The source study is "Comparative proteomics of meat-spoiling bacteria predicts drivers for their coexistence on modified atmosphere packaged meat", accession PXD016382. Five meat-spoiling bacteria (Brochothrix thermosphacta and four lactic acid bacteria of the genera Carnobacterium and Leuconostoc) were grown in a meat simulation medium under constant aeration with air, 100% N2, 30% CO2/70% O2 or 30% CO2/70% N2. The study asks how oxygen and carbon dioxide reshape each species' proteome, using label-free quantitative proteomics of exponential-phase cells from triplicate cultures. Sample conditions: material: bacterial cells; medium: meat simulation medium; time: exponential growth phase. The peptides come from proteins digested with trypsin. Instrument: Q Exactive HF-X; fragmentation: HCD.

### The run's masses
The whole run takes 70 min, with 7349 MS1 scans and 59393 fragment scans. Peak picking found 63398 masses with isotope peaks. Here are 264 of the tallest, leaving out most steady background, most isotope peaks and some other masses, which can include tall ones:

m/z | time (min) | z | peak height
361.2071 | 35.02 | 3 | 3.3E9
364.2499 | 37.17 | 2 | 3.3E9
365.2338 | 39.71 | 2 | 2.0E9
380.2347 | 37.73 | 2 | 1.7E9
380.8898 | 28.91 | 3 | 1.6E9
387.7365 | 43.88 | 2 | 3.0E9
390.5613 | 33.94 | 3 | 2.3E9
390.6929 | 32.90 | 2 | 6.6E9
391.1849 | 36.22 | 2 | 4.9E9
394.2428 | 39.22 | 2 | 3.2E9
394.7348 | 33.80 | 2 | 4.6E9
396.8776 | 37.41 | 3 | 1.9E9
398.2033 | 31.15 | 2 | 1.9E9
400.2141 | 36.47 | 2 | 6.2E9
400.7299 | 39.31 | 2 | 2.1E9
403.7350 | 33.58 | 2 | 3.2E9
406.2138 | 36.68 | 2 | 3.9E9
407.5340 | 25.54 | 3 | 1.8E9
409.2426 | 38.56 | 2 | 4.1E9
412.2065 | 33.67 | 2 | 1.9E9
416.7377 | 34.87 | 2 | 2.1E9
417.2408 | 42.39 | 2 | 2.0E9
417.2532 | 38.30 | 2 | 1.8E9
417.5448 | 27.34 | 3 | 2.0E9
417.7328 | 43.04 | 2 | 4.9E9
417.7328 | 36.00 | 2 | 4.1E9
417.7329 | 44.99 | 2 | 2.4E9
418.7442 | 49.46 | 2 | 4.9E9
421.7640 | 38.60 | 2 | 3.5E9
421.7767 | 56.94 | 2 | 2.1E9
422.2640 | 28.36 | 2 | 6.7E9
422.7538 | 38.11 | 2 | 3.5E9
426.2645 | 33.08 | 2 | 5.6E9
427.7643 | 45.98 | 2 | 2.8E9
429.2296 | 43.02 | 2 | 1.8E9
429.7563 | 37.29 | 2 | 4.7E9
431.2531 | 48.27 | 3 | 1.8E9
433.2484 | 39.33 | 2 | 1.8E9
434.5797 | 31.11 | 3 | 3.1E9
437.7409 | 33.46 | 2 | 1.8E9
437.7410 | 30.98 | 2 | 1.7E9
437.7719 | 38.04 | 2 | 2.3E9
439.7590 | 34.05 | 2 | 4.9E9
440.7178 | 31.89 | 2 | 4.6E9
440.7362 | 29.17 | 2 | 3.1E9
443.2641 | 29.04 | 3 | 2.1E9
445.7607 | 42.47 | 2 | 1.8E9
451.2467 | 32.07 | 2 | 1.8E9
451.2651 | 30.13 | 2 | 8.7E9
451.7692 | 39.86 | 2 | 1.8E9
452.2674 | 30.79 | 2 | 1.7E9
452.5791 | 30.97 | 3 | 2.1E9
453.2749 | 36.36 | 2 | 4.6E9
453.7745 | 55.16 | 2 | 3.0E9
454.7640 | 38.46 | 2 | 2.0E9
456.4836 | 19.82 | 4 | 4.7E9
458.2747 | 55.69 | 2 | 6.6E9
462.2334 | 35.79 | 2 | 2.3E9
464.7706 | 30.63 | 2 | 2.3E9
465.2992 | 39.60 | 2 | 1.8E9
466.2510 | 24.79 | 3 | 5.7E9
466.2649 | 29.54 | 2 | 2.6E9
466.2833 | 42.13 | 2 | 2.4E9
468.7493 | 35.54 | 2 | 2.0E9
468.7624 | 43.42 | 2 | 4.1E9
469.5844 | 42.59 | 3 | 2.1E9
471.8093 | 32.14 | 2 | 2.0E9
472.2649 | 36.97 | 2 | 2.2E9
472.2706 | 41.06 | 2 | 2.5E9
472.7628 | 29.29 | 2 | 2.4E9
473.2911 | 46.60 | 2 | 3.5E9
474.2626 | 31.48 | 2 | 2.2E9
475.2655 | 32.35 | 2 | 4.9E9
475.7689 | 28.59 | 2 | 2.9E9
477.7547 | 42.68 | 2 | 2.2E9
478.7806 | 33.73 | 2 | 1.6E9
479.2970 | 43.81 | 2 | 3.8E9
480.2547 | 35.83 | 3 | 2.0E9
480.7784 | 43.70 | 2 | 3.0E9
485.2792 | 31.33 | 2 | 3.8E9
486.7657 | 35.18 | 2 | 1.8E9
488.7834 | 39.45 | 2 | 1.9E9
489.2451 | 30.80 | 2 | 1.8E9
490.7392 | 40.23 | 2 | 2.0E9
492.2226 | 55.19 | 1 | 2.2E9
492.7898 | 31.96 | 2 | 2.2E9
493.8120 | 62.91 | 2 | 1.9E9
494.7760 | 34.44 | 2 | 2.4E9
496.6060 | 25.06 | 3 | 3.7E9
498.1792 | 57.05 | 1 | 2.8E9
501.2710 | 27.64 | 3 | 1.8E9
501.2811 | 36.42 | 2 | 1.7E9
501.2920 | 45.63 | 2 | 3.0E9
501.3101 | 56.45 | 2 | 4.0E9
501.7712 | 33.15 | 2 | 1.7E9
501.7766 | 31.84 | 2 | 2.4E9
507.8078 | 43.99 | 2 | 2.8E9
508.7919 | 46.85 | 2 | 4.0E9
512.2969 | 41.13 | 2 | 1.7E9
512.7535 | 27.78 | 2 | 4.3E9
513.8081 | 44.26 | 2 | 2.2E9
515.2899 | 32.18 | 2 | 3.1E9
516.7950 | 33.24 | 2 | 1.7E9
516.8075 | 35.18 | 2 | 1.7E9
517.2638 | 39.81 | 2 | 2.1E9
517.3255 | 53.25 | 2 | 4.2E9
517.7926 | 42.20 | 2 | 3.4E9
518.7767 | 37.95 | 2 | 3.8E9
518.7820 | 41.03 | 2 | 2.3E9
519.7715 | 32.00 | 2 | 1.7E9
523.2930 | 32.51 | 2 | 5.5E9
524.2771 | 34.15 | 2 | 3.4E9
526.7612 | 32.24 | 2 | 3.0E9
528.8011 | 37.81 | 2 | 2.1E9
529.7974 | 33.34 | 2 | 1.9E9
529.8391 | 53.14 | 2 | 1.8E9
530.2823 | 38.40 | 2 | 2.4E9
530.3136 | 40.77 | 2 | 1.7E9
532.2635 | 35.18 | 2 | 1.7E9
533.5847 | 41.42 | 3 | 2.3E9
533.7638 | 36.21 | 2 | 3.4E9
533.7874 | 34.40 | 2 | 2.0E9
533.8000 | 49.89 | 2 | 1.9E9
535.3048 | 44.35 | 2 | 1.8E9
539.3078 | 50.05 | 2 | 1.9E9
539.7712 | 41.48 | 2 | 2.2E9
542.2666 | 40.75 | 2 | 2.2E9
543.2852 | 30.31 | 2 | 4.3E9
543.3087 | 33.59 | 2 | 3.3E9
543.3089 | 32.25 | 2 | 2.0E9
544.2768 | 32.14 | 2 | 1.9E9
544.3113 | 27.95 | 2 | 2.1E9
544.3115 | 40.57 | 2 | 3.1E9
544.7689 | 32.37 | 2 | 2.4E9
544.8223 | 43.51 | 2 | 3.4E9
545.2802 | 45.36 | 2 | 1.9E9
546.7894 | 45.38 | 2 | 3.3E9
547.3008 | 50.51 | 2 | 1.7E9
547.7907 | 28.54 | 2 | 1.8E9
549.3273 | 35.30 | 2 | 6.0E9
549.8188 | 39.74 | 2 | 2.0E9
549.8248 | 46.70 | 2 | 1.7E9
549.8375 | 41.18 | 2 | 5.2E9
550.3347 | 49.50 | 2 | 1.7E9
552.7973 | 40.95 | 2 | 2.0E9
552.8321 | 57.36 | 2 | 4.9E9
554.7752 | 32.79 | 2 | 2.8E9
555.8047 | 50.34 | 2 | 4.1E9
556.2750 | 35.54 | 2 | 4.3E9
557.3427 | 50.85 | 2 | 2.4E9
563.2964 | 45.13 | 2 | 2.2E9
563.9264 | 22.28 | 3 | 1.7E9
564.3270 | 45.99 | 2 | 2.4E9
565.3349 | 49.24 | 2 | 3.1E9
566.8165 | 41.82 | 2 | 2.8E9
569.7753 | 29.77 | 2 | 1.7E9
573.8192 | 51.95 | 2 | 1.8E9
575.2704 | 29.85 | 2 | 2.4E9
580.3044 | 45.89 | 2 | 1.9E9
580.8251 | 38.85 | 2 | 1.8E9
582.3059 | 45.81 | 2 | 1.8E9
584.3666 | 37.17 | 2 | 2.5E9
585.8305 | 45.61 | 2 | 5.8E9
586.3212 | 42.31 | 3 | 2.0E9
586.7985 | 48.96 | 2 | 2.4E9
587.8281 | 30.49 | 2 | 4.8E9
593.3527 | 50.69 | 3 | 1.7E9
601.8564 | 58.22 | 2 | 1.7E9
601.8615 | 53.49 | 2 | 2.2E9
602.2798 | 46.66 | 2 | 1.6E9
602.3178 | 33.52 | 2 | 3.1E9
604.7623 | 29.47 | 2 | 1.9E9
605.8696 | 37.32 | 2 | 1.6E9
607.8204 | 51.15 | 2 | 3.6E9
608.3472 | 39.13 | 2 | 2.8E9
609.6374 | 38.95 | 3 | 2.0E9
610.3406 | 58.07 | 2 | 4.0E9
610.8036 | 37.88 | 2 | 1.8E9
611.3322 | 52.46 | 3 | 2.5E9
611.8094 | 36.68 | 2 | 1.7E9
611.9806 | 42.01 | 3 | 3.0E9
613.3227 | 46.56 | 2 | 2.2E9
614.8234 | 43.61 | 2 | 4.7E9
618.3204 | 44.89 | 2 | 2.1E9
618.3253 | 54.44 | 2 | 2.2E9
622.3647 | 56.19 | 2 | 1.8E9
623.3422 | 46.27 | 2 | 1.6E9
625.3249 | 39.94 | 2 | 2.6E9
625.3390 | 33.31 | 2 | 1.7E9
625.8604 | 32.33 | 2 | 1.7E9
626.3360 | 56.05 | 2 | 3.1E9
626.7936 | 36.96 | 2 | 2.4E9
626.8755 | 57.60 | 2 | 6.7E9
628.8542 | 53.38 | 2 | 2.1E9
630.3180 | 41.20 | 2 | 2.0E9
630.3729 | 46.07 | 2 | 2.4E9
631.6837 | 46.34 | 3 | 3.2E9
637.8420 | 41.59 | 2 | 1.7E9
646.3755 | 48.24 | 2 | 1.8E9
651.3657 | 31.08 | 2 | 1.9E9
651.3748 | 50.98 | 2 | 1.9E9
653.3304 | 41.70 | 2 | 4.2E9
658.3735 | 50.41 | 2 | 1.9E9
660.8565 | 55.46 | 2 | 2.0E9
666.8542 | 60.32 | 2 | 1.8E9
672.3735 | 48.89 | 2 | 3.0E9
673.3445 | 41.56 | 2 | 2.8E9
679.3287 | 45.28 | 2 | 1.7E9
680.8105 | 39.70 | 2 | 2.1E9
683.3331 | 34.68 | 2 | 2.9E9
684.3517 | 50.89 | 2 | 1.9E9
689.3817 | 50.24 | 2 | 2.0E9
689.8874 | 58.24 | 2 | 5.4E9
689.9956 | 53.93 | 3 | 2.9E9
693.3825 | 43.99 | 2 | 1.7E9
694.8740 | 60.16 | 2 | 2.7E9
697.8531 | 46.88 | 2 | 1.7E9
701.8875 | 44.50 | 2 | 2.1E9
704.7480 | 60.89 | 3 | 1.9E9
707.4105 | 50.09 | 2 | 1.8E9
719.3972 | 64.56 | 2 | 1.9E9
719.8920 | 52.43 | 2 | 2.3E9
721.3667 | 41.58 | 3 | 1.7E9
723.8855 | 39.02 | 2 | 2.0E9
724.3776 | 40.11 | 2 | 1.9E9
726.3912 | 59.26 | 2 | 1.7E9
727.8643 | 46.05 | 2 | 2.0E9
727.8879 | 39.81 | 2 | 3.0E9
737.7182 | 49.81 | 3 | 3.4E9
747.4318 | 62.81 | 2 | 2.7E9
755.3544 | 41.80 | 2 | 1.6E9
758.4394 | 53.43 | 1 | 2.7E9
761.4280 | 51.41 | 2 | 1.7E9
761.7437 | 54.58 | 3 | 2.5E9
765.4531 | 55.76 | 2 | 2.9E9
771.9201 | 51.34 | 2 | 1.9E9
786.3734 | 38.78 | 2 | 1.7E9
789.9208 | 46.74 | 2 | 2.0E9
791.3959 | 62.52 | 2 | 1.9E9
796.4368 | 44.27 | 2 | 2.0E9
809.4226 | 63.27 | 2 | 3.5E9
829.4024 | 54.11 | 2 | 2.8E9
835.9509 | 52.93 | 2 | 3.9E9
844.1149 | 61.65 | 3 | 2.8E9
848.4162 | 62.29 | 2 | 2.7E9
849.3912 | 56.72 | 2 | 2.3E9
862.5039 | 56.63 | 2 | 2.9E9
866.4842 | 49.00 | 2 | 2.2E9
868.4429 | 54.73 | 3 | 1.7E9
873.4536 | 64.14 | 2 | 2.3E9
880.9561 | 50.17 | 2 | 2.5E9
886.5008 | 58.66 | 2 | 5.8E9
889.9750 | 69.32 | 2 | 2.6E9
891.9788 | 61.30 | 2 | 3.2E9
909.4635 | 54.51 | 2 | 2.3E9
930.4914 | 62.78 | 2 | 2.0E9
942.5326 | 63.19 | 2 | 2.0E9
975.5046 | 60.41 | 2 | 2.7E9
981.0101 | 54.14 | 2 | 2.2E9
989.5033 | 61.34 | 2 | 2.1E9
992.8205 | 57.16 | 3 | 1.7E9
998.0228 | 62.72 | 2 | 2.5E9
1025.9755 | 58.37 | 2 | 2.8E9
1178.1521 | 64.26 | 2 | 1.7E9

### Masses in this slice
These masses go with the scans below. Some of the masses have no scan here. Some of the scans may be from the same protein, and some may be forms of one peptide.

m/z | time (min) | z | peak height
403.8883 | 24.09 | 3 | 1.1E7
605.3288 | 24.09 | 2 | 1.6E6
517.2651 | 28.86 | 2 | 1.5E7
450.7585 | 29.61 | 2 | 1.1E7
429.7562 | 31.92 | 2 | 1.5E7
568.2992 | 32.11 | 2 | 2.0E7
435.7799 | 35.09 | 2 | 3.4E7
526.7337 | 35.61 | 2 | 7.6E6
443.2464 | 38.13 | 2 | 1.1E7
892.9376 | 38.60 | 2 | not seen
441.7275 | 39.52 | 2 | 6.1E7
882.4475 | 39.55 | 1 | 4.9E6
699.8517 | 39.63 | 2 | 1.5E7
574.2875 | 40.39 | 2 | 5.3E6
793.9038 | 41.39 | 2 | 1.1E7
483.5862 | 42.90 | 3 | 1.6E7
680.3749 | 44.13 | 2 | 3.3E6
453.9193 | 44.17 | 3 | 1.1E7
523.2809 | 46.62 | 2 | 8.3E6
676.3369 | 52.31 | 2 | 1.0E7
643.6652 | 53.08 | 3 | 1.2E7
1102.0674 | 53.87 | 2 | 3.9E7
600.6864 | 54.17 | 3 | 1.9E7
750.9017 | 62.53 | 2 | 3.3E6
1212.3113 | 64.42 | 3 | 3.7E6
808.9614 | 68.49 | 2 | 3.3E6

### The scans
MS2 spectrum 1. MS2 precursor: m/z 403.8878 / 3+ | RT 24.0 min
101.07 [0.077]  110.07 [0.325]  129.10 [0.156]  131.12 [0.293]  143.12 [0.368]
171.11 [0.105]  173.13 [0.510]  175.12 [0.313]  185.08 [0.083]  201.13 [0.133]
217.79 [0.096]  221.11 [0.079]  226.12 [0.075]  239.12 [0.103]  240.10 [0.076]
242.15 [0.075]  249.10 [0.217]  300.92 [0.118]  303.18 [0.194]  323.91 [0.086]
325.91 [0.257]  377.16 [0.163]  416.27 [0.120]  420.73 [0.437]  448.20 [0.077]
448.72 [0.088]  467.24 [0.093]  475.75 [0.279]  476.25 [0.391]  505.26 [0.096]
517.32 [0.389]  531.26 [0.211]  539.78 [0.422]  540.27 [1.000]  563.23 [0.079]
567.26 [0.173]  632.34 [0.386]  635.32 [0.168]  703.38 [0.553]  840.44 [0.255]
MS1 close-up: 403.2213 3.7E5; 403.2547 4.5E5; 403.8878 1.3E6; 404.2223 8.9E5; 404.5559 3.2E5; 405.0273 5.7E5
Interpreted peaks: 101.07 (Imm-Q) | 110.07 (Imm-H) | 175.12 (y1) | 242.15 (b2) | 303.18 (y2) | 416.27 (y3) | 420.73 (y7^2) | 475.75 (y8-H2O^2) | 476.25 (y8-NH3^2) | 517.32 (y4) | 539.78 (y9-H2O^2) | 540.27 (y9-NH3^2) | 632.34 (y5) | 703.38 (y6) | 840.44 (y7)
Leading candidate: LQQHADTLQR 99%
Protein: ATP-dependent helicase/nuclease subunit A (addA, A0A9Q3SWN8)

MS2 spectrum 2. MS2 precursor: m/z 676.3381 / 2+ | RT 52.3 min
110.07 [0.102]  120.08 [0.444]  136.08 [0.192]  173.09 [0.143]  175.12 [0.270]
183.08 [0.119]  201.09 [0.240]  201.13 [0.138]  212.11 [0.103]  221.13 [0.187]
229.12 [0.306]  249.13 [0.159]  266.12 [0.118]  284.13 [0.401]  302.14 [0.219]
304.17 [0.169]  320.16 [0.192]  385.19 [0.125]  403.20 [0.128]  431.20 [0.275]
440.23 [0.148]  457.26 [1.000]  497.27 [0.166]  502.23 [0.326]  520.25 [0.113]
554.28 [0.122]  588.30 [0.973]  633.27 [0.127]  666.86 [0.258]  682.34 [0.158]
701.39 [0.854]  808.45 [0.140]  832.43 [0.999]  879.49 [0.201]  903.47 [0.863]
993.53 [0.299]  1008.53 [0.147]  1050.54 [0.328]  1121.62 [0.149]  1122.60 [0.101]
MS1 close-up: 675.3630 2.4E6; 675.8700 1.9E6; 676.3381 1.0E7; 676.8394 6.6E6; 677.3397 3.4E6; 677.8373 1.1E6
Interpreted peaks: 120.08 (Imm-F) | 173.09 (a2) | 175.12 (y1) | 183.08 (b2-H2O) | 201.09 (b2) | 221.13 (int. TF-CO) | 249.13 (int. TF) | 284.13 (b3-H2O) | 302.14 (b3) | 320.16 (int. ATF) | 431.20 (b4-H2O) | 440.23 (y4-NH3) | 457.26 (y4) | 502.23 (b5-H2O) | 520.25 (b5) | 588.30 (y5) | 633.27 (b6-H2O) | 701.39 (y6) | 832.43 (y7) | 903.47 (y8) | 1050.54 (y9)
Leading candidate: EATFAMIMPANR 99%
Protein: ATP-dependent helicase/nuclease subunit A (addA, A0A9Q3SWN8)

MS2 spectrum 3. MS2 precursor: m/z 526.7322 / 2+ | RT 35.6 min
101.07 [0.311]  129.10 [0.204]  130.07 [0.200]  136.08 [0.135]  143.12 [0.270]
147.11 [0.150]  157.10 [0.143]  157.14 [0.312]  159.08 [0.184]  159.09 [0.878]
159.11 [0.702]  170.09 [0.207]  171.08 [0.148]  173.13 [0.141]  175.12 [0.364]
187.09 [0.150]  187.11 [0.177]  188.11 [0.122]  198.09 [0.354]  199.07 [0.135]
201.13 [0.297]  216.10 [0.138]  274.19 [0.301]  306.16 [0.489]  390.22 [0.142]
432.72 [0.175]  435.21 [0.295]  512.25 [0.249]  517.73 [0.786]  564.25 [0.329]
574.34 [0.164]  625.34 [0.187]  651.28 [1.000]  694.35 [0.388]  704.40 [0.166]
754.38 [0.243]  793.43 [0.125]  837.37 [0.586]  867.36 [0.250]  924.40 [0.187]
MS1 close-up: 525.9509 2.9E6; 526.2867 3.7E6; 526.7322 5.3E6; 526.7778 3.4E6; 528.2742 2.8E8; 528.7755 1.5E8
Interpreted peaks: 101.07 (a1) | 159.09 (Imm-W) | 175.12 (y1) | 188.11 (a2) | 198.09 (b2-H2O) | 199.07 (b2-NH3) | 216.10 (b2) | 306.16 (y2) | 435.21 (y3) | 517.73 (parent-H2O^2) | 564.25 (y4) | 651.28 (y5) | 837.37 (y6) | 924.40 (y7)
Leading candidate: QSWSEEMR 99%
Protein: ATP-dependent helicase/nuclease subunit A (addA, A0A9Q3SWN8)

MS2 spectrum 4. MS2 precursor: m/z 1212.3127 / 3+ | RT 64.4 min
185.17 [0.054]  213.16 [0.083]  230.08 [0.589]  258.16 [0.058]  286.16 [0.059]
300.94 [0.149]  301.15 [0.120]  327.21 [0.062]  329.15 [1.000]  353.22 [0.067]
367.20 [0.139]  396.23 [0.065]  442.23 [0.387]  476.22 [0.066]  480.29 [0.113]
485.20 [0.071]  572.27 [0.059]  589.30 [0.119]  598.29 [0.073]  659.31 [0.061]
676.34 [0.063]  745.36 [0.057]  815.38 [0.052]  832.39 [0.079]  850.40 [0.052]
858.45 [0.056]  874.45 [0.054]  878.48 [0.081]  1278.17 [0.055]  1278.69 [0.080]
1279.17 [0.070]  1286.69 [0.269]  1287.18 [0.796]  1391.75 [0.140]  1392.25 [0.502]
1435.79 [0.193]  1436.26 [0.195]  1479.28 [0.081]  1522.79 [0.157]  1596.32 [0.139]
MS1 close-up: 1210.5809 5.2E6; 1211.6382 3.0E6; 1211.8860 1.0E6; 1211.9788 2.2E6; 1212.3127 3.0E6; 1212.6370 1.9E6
Interpreted peaks: none
Leading candidate: unknown

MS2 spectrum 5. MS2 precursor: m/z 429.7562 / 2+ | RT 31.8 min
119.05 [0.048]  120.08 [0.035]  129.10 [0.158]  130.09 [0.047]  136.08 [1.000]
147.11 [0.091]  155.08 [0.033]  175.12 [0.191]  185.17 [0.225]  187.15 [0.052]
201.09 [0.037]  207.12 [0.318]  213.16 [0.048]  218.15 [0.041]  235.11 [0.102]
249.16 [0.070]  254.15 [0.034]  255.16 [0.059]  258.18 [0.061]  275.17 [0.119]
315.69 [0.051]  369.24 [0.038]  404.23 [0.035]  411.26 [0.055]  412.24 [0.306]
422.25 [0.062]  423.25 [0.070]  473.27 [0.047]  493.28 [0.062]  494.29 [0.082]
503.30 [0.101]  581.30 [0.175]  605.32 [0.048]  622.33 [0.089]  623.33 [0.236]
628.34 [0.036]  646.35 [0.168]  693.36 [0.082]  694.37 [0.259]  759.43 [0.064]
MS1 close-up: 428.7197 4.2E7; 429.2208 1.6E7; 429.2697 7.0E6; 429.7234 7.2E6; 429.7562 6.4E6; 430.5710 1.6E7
Interpreted peaks: 129.10 (y1-H2O) | 130.09 (y1-NH3) | 147.11 (y1) | 185.17 (a2) | 213.16 (b2) | 275.17 (y2) | 628.34 (y5-H2O) | 646.35 (y5) | 759.43 (y6)
Leading candidate: VIEELQK 90% or VIEEIQK 5%
I/L variants: identical fragment masses.
Protein: ATP-dependent helicase/nuclease subunit A (addA, A0A9Q3SWN8)
Apparently also in the isolation window: YAEAFGAK, charge 2, m/z 428.72; its peaks: 218.15 (y2) | 235.11 (b2) | 422.25 (y4) | 493.28 (y5) | 622.33 (y6) | 693.36 (y7)

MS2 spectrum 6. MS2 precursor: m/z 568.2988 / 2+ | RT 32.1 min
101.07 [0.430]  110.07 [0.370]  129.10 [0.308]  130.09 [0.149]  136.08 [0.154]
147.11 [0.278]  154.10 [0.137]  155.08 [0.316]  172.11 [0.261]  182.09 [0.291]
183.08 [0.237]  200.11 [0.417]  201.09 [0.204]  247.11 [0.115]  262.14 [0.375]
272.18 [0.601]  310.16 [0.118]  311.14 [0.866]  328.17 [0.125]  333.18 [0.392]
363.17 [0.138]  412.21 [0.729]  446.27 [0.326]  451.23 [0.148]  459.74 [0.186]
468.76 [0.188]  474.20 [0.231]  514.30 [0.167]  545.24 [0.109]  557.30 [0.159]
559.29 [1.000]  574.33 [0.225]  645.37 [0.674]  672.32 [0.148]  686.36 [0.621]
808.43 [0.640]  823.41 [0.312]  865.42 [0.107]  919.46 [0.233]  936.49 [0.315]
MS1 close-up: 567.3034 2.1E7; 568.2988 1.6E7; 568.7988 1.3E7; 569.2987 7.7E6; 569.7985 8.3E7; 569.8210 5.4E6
Interpreted peaks: 101.07 (a1) | 129.10 (y1-H2O) | 130.09 (y1-NH3) | 136.08 (Imm-Y) | 147.11 (y1) | 172.11 (a2) | 182.09 (b2-H2O) | 183.08 (b2-NH3) | 200.11 (b2) | 262.14 (y2) | 310.16 (b3-H2O) | 311.14 (b3-NH3) | 328.17 (b3) | 333.18 (y3) | 363.17 (int. AQY) | 446.27 (y4) | 459.74 (y8-H2O^2) | 474.20 (b4-NH3) | 545.24 (b5-NH3) | 557.30 (y5-NH3) | 559.29 (parent-H2O^2) | 574.33 (y5) | 645.37 (y6) | 672.32 (b6-H2O) | 808.43 (y7) | 919.46 (y8-NH3) | 936.49 (y8)
Leading candidate: QAQYAQLADK 99%
Protein: ATP-dependent helicase/nuclease subunit A (addA, A0A9Q3SWN8)

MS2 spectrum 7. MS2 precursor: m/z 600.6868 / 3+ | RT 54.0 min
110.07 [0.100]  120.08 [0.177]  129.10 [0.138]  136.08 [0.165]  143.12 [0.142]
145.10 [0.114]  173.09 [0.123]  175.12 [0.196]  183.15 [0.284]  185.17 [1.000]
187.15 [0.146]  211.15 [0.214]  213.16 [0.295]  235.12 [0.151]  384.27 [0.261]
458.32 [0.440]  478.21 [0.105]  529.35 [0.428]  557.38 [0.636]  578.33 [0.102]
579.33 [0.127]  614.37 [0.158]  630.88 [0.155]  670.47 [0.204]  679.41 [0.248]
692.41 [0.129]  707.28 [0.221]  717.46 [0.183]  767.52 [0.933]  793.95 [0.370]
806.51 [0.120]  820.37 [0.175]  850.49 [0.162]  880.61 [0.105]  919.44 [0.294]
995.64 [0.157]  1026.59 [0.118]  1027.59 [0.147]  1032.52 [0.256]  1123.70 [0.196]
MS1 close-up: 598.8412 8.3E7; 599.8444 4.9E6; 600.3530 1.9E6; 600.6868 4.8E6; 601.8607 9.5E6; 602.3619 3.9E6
Interpreted peaks: 110.07 (Imm-H) | 175.12 (y1) | 183.15 (int. IP-CO) | 185.17 (a2) | 211.15 (int. IP) | 213.16 (b2) | 235.12 (int. PH) | 384.27 (y7^2) | 458.32 (y4) | 478.21 (int. PHQD) | 557.38 (y5) | 630.88 (y11^2) | 670.47 (y6) | 679.41 (y12^2) | 767.52 (y7) | 793.95 (y14^2) | 850.49 (y15^2) | 880.61 (y8) | 919.44 (b8) | 995.64 (y9) | 1032.52 (b9) | 1123.70 (y10)
Leading candidate: VIDNPHQDIPLVAVLR via the M+1 peak 99%
Protein: ATP-dependent helicase/nuclease subunit A (addA, A0A9Q3SWN8)

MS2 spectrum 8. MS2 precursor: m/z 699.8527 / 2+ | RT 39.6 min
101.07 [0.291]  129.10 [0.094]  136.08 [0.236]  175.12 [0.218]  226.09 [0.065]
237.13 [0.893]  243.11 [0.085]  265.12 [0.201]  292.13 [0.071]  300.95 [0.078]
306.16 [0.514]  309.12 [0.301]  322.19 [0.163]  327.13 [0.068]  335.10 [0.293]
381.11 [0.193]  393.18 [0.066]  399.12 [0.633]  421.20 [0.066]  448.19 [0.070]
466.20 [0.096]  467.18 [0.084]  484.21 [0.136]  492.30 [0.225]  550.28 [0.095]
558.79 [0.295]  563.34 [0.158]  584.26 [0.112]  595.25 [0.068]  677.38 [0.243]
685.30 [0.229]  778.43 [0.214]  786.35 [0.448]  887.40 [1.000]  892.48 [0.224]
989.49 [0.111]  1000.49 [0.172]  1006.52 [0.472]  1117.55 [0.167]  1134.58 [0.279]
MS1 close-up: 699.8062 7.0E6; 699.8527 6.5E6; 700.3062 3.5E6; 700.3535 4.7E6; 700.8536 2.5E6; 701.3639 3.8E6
Interpreted peaks: 101.07 (Imm-Q) | 136.08 (Imm-Y) | 175.12 (y1) | 237.13 (a2) | 243.11 (int. QN) | 265.12 (b2) | 292.13 (int. YQ) | 322.19 (y2) | 393.18 (b3) | 492.30 (y4) | 558.79 (y10-H2O^2) | 563.34 (y5) | 677.38 (y6) | 778.43 (y7) | 892.48 (y8) | 989.49 (y9-NH3) | 1006.52 (y9) | 1117.55 (y10-NH3) | 1134.58 (y10)
Leading candidate: TYQNNTNAGLFR 99%
Protein: ATP-dependent helicase/nuclease subunit A (addA, A0A9Q3SWN8)

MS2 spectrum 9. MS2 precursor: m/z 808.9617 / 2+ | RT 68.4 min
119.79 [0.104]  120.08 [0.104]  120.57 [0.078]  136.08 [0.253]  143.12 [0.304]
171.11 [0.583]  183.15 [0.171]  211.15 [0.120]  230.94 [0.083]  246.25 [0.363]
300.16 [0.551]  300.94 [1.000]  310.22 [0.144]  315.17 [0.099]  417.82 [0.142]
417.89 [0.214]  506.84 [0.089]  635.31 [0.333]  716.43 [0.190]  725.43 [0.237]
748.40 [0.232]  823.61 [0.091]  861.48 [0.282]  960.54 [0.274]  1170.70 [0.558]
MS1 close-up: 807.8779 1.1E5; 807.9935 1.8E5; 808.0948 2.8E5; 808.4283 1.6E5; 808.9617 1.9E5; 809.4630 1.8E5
Interpreted peaks: 120.08 (Imm-F) | 143.12 (a2) | 171.11 (b2) | 183.15 (int. PI-CO) | 211.15 (int. PI) | 300.16 (b3) | 310.22 (int. PIV) | 635.31 (y5) | 748.40 (y6) | 861.48 (y7) | 960.54 (y8) | 1170.70 (y10)
Leading candidate: GLEFPIVILPEFDK 99%
Protein: ATP-dependent helicase/nuclease subunit A (addA, A0A9Q3SWN8)

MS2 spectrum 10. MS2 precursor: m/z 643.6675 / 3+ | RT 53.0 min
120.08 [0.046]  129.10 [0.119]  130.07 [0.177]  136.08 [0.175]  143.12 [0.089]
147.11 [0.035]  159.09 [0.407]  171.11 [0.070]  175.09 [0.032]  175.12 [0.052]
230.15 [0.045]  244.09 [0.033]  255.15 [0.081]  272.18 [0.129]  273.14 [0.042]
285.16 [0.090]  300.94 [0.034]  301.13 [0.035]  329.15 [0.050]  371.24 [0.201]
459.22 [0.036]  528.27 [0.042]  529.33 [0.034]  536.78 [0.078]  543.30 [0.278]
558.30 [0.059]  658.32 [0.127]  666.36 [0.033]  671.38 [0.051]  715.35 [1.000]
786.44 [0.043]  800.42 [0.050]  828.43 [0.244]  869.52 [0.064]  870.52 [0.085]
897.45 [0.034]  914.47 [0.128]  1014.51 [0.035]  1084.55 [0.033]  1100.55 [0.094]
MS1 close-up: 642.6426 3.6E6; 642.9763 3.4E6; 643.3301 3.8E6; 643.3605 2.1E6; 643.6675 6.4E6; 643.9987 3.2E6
Interpreted peaks: 143.12 (int. LG-CO) | 159.09 (Imm-W) | 171.11 (int. LG) | 175.12 (y1) | 230.15 (b2) | 244.09 (int. EN) | 255.15 (y2-NH3) | 272.18 (y2) | 273.14 (int. NW-CO) | 301.13 (int. NW) | 329.15 (int. NDV) | 371.24 (y3) | 459.22 (b4) | 543.30 (y5) | 558.30 (b5) | 658.32 (y6) | 671.38 (b6) | 715.35 (y7) | 800.42 (b7) | 828.43 (y8) | 897.45 (b8-NH3) | 914.47 (b8) | 1014.51 (y9) | 1100.55 (b9)
Leading candidate: TKNDVLENWLGDGDVPR via the M+1 peak 65% or TKNDVLENWLGDGN[Deamidated]VPR via the M+1 peak 25%

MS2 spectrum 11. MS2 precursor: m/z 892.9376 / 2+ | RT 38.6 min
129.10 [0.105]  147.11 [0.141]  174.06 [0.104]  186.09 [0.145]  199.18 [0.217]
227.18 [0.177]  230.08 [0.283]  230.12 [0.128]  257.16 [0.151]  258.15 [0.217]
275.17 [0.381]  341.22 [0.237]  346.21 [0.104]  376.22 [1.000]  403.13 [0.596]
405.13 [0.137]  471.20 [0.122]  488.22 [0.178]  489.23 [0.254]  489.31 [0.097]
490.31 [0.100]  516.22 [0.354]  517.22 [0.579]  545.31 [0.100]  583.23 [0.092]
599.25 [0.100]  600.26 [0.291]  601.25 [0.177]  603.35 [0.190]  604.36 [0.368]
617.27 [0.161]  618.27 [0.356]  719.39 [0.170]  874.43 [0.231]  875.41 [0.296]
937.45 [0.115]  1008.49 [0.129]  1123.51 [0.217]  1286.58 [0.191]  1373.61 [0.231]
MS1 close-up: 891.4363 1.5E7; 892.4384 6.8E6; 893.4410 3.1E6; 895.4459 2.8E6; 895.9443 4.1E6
Interpreted peaks: 129.10 (y1-H2O) | 147.11 (y1) | 199.18 (a2) | 227.18 (b2) | 257.16 (y2-H2O) | 258.15 (y2-NH3) | 275.17 (y2) | 341.22 (b3) | 346.21 (y3) | 545.31 (y5) | 937.45 (y8) | 1008.49 (y9) | 1123.51 (y10) | 1286.58 (y11) | 1373.61 (y12)
Leading candidate: ILNASYDANDYAQAQK 99%
Protein: ATP-dependent helicase/nuclease subunit A (addA, A0A9Q3SWN8)

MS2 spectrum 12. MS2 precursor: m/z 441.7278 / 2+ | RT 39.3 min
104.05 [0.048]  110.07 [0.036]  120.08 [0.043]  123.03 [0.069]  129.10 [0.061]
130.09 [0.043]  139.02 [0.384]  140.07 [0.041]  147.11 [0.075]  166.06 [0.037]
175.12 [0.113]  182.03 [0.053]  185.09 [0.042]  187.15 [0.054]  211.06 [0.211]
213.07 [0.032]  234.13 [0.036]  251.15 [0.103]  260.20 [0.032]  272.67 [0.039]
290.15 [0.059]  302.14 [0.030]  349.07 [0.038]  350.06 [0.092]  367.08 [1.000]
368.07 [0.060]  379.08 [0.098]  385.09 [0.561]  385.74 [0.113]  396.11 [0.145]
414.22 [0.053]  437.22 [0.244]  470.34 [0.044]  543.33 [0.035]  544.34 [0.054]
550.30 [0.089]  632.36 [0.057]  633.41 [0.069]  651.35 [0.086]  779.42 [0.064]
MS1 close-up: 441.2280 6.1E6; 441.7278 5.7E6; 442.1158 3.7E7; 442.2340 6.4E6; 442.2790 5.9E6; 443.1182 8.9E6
Interpreted peaks: 120.08 (Imm-F) | 175.12 (y1) | 290.15 (y2) | 437.22 (y3) | 550.30 (y4) | 651.35 (y5)
Leading candidate: ETTLFDR via the M+1 peak 90%
Protein: ATP-dependent helicase/nuclease subunit A (addA, A0A9Q3SWN8)

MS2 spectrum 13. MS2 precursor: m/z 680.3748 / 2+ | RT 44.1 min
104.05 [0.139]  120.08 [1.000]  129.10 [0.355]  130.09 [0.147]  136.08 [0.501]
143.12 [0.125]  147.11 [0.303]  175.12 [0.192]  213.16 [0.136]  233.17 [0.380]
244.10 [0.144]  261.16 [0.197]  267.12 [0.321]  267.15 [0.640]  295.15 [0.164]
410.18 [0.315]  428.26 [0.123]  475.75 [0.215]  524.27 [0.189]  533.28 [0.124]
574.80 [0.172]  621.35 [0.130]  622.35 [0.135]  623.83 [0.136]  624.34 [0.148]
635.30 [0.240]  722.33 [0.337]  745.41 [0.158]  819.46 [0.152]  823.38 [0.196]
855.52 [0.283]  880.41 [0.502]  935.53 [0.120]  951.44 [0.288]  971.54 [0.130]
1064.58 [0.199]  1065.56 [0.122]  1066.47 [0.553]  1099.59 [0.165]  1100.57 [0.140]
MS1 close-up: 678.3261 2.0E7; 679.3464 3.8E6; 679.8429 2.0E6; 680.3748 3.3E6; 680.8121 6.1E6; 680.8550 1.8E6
Interpreted peaks: 120.08 (Imm-F) | 129.10 (y1-H2O) | 130.09 (y1-NH3) | 147.11 (y1) | 233.17 (a2) | 261.16 (b2) | 428.26 (y7^2) | 623.83 (y10^2) | 624.34 (y10^2 13C) | 855.52 (y7) | 1099.59 (y9)
Leading candidate: LFEDPDRLNLK 90%
Protein: ATP-dependent helicase/nuclease subunit A (addA, A0A9Q3SWN8)
Apparently also in the isolation window: FFDAGTSGGMSGAR, charge 2, m/z 680.81; its peaks: 175.12 (y1) | 295.15 (b2) | 410.18 (b3) | 635.30 (y7) | 722.33 (y8) | 823.38 (y9) | 880.41 (y10) | 951.44 (y11) | 1066.47 (y12)

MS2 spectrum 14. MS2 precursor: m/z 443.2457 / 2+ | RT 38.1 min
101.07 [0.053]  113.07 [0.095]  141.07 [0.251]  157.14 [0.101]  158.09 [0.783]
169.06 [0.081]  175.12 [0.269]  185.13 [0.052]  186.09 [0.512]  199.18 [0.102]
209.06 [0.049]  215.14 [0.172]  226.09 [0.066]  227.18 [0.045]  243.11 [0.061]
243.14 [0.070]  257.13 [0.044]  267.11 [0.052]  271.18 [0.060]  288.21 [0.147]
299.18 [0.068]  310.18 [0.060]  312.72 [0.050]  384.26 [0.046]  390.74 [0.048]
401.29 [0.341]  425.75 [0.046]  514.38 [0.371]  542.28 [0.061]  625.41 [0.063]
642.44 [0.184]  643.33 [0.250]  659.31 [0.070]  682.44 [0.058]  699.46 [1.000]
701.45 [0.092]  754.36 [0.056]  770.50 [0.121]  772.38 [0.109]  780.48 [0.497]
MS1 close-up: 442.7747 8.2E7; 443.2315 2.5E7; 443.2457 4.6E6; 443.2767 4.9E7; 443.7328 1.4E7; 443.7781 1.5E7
Interpreted peaks: 199.18 (a2) | 227.18 (b2) | 310.18 (y2) | 659.31 (y5) | 754.36 (y6-H2O) | 772.38 (y6)
Leading candidate: ILAYDYK 90%
Protein: ATP-dependent helicase/nuclease subunit A (addA, A0A9Q3SWN8)

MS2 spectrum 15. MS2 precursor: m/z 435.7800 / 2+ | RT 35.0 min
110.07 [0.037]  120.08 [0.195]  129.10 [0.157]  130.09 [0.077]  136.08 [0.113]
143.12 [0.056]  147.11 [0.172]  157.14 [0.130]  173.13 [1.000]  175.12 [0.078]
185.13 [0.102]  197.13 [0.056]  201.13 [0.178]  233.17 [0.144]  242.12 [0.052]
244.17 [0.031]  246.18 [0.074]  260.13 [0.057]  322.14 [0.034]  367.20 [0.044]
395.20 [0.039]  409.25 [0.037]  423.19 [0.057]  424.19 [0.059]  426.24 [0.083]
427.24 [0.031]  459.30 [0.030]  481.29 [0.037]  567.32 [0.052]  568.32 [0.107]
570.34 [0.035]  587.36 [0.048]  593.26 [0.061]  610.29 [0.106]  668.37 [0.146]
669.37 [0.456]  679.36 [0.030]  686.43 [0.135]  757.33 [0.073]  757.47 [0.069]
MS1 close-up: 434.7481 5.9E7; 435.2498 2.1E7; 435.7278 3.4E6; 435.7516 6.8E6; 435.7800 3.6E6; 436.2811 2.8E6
Interpreted peaks: 129.10 (y1-H2O) | 130.09 (y1-NH3) | 147.11 (y1) | 157.14 (a2) | 185.13 (b2) | 459.30 (y4) | 570.34 (y5-NH3) | 587.36 (y5) | 686.43 (y6) | 757.47 (y7)
Leading candidate: LAVQQAIK 99%
Protein: ATP-dependent helicase/nuclease subunit A (addA, A0A9Q3SWN8)

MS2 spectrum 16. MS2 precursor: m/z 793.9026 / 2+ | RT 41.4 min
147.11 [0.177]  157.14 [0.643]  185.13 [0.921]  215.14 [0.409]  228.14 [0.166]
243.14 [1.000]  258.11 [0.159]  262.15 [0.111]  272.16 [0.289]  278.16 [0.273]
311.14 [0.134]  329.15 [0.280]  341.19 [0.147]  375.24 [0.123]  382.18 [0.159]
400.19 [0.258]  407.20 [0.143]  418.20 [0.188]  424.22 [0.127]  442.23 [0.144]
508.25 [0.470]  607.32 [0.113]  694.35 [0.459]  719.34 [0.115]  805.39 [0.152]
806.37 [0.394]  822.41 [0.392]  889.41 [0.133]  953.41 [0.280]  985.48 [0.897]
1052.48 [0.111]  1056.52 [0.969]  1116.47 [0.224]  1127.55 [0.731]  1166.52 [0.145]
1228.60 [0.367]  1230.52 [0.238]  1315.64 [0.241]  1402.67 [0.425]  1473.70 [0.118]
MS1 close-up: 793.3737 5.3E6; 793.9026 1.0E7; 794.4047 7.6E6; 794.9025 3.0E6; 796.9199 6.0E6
Interpreted peaks: 147.11 (y1) | 157.14 (a2) | 185.13 (b2) | 272.16 (b3) | 278.16 (y2) | 341.19 (b4-H2O) | 407.20 (y3) | 442.23 (b5-H2O) | 508.25 (y4) | 607.32 (y5) | 694.35 (y6) | 805.39 (y7-NH3) | 822.41 (y7) | 985.48 (y8) | 1056.52 (y9) | 1127.55 (y10) | 1228.60 (y11) | 1315.64 (y12) | 1402.67 (y13) | 1473.70 (y14)
Leading candidate: IASSTAAYQSVTEMK 99%
Protein: ATP-dependent helicase/nuclease subunit A (addA, A0A9Q3SWN8)

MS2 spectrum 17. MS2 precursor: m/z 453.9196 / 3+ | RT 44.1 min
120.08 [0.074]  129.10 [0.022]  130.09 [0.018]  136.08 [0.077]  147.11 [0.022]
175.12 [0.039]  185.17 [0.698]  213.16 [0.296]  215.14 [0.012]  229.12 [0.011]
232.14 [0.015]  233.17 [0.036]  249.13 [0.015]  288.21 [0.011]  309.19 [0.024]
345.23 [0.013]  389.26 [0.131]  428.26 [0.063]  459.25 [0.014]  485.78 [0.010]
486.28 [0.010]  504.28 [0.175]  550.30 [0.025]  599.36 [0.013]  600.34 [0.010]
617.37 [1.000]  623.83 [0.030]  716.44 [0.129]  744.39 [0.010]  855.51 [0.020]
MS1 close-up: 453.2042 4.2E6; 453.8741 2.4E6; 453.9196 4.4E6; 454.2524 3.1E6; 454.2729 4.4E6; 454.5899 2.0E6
The same neutral mass as scan 13, in a different charge state and at about the same time. The peaks in common include that scan's y1, y7, y7^2 and y10^2.
Interpreted peaks: 120.08 (Imm-F) | 129.10 (y1-H2O) | 130.09 (y1-NH3) | 147.11 (y1) | 233.17 (a2) | 428.26 (y7^2) | 485.78 (y8^2) | 486.28 (y8^2 13C) | 550.30 (y9^2) | 623.83 (y10^2) | 855.51 (y7)
Leading candidate: LFEDPDRLNLK 90%
Protein: ATP-dependent helicase/nuclease subunit A (addA, A0A9Q3SWN8)

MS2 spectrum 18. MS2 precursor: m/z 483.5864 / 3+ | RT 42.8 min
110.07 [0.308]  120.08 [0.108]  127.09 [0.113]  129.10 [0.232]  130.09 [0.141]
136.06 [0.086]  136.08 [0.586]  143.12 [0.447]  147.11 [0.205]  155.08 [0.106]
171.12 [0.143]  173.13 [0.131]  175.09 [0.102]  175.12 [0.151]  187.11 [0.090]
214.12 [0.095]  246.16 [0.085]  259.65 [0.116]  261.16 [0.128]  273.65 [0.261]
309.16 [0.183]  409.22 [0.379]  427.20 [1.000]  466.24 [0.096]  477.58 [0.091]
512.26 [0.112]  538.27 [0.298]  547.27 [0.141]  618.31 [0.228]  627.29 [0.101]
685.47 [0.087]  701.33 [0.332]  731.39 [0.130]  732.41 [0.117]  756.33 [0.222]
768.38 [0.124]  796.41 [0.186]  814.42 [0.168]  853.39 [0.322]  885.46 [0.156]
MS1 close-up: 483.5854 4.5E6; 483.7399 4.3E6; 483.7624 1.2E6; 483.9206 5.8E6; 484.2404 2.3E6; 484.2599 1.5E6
Interpreted peaks: 110.07 (Imm-H) | 136.08 (Imm-Y) | 175.12 (y1) | 246.16 (y2) | 273.65 (b5-H2O^2) | 309.16 (b6-H2O^2) | 409.22 (y3) | 477.58 (parent-H2O^3) | 538.27 (y4) | 547.27 (b5-NH3) | 618.31 (b6-NH3) | 701.33 (y5) | 731.39 (b7-NH3) | 796.41 (y6-H2O) | 814.42 (y6) | 885.46 (y7)
Leading candidate: QANLHALYEYAR 99%
Protein: ATP-dependent helicase/nuclease subunit A (addA, A0A9Q3SWN8)
Apparently also in the isolation window: LPEDFSMK, charge 2, m/z 483.74; its peaks: 147.11 (y1) | 512.26 (y4) | 627.29 (y5) | 756.33 (y6) | 853.39 (y7)

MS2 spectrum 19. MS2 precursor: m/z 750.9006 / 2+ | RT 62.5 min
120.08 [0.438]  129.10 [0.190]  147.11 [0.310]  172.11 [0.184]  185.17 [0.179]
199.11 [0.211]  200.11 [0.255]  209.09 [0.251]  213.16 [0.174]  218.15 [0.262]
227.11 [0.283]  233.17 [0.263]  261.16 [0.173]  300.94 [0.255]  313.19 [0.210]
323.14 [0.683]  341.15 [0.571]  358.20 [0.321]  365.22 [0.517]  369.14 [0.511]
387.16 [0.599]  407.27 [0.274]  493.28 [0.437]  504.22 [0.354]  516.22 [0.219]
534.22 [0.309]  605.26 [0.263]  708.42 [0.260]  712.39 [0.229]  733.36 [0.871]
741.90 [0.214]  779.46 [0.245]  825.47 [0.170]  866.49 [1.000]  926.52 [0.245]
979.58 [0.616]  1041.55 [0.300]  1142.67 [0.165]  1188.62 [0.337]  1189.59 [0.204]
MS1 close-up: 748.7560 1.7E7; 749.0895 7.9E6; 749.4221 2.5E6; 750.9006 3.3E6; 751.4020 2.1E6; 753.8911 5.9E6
Interpreted peaks: none
Leading candidate: no confident match

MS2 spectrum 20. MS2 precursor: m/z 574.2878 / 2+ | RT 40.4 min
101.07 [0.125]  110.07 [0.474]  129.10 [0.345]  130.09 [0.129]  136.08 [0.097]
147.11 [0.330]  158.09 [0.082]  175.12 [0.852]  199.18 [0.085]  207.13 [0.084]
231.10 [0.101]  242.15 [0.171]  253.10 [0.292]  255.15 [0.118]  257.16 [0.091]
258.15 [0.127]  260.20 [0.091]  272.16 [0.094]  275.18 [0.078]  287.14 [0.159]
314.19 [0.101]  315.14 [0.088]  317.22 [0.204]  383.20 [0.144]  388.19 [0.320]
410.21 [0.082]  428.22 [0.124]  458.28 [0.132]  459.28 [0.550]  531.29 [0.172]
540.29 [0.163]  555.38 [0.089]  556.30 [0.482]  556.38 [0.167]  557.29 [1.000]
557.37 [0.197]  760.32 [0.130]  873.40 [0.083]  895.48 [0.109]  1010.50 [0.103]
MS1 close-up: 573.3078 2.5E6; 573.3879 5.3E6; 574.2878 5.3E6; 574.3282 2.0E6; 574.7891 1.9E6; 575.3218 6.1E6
Interpreted peaks: 101.07 (Imm-Q) | 110.07 (Imm-H) | 129.10 (y1-H2O) | 130.09 (y1-NH3) | 136.08 (Imm-Y) | 147.11 (y1) | 253.10 (b2) | 257.16 (y2-H2O) | 258.15 (y2-NH3) | 272.16 (int. SAL) | 275.18 (y2) | 760.32 (b6) | 873.40 (b7) | 895.48 (y7) | 1010.50 (y8)
Leading candidate: HDYWSALQK 99%
Protein: ATP-dependent helicase/nuclease subunit A (addA, A0A9Q3SWN8)

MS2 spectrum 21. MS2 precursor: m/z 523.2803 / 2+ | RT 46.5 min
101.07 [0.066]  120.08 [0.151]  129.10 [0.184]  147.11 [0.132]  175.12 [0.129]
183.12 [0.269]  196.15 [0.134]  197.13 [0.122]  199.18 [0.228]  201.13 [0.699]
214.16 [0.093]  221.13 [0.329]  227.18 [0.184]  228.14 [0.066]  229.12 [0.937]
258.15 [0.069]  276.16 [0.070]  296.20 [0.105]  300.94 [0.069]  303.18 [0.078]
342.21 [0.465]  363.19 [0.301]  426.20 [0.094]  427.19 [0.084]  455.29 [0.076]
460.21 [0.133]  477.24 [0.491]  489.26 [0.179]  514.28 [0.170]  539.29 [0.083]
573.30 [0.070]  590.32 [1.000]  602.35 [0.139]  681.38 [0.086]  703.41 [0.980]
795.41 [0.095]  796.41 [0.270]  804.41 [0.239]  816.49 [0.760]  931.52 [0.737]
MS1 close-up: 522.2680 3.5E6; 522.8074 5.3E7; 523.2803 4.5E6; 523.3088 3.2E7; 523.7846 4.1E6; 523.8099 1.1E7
Interpreted peaks: 101.07 (a1) | 175.12 (y1) | 214.16 (a2) | 303.18 (y2) | 426.20 (b4-H2O) | 427.19 (b4-NH3) | 489.26 (y3) | 514.28 (parent-H2O^2) | 539.29 (b5-H2O) | 602.35 (y4) | 804.41 (y6)
Leading candidate: QLSDLWQR 90%
Protein: ATP-dependent helicase/nuclease subunit A (addA, A0A9Q3SWN8)

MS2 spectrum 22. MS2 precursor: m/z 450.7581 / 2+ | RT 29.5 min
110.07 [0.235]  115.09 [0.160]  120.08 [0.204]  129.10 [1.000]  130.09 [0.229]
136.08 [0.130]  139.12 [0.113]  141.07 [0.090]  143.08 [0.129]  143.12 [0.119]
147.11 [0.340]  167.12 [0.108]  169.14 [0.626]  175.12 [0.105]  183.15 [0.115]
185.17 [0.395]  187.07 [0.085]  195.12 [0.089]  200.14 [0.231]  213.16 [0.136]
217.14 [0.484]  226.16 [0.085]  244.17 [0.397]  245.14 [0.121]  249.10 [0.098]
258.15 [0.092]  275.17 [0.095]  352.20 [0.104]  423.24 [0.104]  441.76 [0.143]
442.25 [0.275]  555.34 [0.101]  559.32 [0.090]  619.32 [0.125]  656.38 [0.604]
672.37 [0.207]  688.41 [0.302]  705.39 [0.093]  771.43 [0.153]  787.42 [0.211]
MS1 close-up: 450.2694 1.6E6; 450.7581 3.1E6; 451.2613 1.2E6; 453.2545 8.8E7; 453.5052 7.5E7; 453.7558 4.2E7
Interpreted peaks: 110.07 (Imm-H) | 129.10 (y1-H2O) | 130.09 (y1-NH3) | 147.11 (y1) | 217.14 (a2) | 245.14 (b2) | 352.20 (int. TIH) | 423.24 (int. TIHA) | 441.76 (parent-H2O^2) | 442.25 (y4) | 555.34 (y5) | 656.38 (y6) | 787.42 (y7)
Leading candidate: LMTIHASK 99%
Protein: ATP-dependent helicase/nuclease subunit A (addA, A0A9Q3SWN8)

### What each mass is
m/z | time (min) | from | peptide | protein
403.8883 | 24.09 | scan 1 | LQQHADTLQR | addA
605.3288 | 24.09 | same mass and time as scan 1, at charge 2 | LQQHADTLQR | addA
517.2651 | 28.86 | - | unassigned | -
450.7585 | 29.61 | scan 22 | LMTIHASK | addA
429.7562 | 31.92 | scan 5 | VIEELQK | addA
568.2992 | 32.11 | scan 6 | QAQYAQLADK | addA
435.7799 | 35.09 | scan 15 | LAVQQAIK | addA
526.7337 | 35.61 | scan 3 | QSWSEEMR | addA
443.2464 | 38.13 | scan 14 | ILAYDYK | addA
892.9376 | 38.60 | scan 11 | ILNASYDANDYAQAQK | addA
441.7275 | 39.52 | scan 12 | ETTLFDR via the M+1 peak | addA
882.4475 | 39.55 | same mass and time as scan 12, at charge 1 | ETTLFDR via the M+1 peak | addA
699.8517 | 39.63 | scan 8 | TYQNNTNAGLFR | addA
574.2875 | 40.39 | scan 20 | HDYWSALQK | addA
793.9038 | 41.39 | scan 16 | IASSTAAYQSVTEMK | addA
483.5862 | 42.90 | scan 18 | QANLHALYEYAR | addA
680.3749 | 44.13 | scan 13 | LFEDPDRLNLK | addA
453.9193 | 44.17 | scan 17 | LFEDPDRLNLK | addA
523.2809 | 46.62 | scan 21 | QLSDLWQR | addA
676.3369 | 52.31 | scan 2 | EATFAMIMPANR | addA
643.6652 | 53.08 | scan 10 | TKNDVLENWLGDGDVPR via the M+1 peak (uncertain) | -
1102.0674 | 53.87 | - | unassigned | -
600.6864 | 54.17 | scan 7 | VIDNPHQDIPLVAVLR via the M+1 peak | addA
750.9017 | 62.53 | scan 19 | unassigned | -
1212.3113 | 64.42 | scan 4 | unassigned | -
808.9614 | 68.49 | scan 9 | GLEFPIVILPEFDK | addA

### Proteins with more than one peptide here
- Scans 1, 2, 3, 5, 6, 7, 8, 9, 11, 12, 13, 14, 15, 16, 17, 18, 20, 21 and 22: 18 peptides of ATP-dependent helicase/nuclease subunit A (addA, A0A9Q3SWN8). These scans cover residues 545-554, 560-566, 628-643, 664-672, 726-749, 778-799, 837-844, 846-853, 882-889, 973-995, 998-1012, 1014-1024, 1123-1144 and 1188-1194 of its 1242 residues.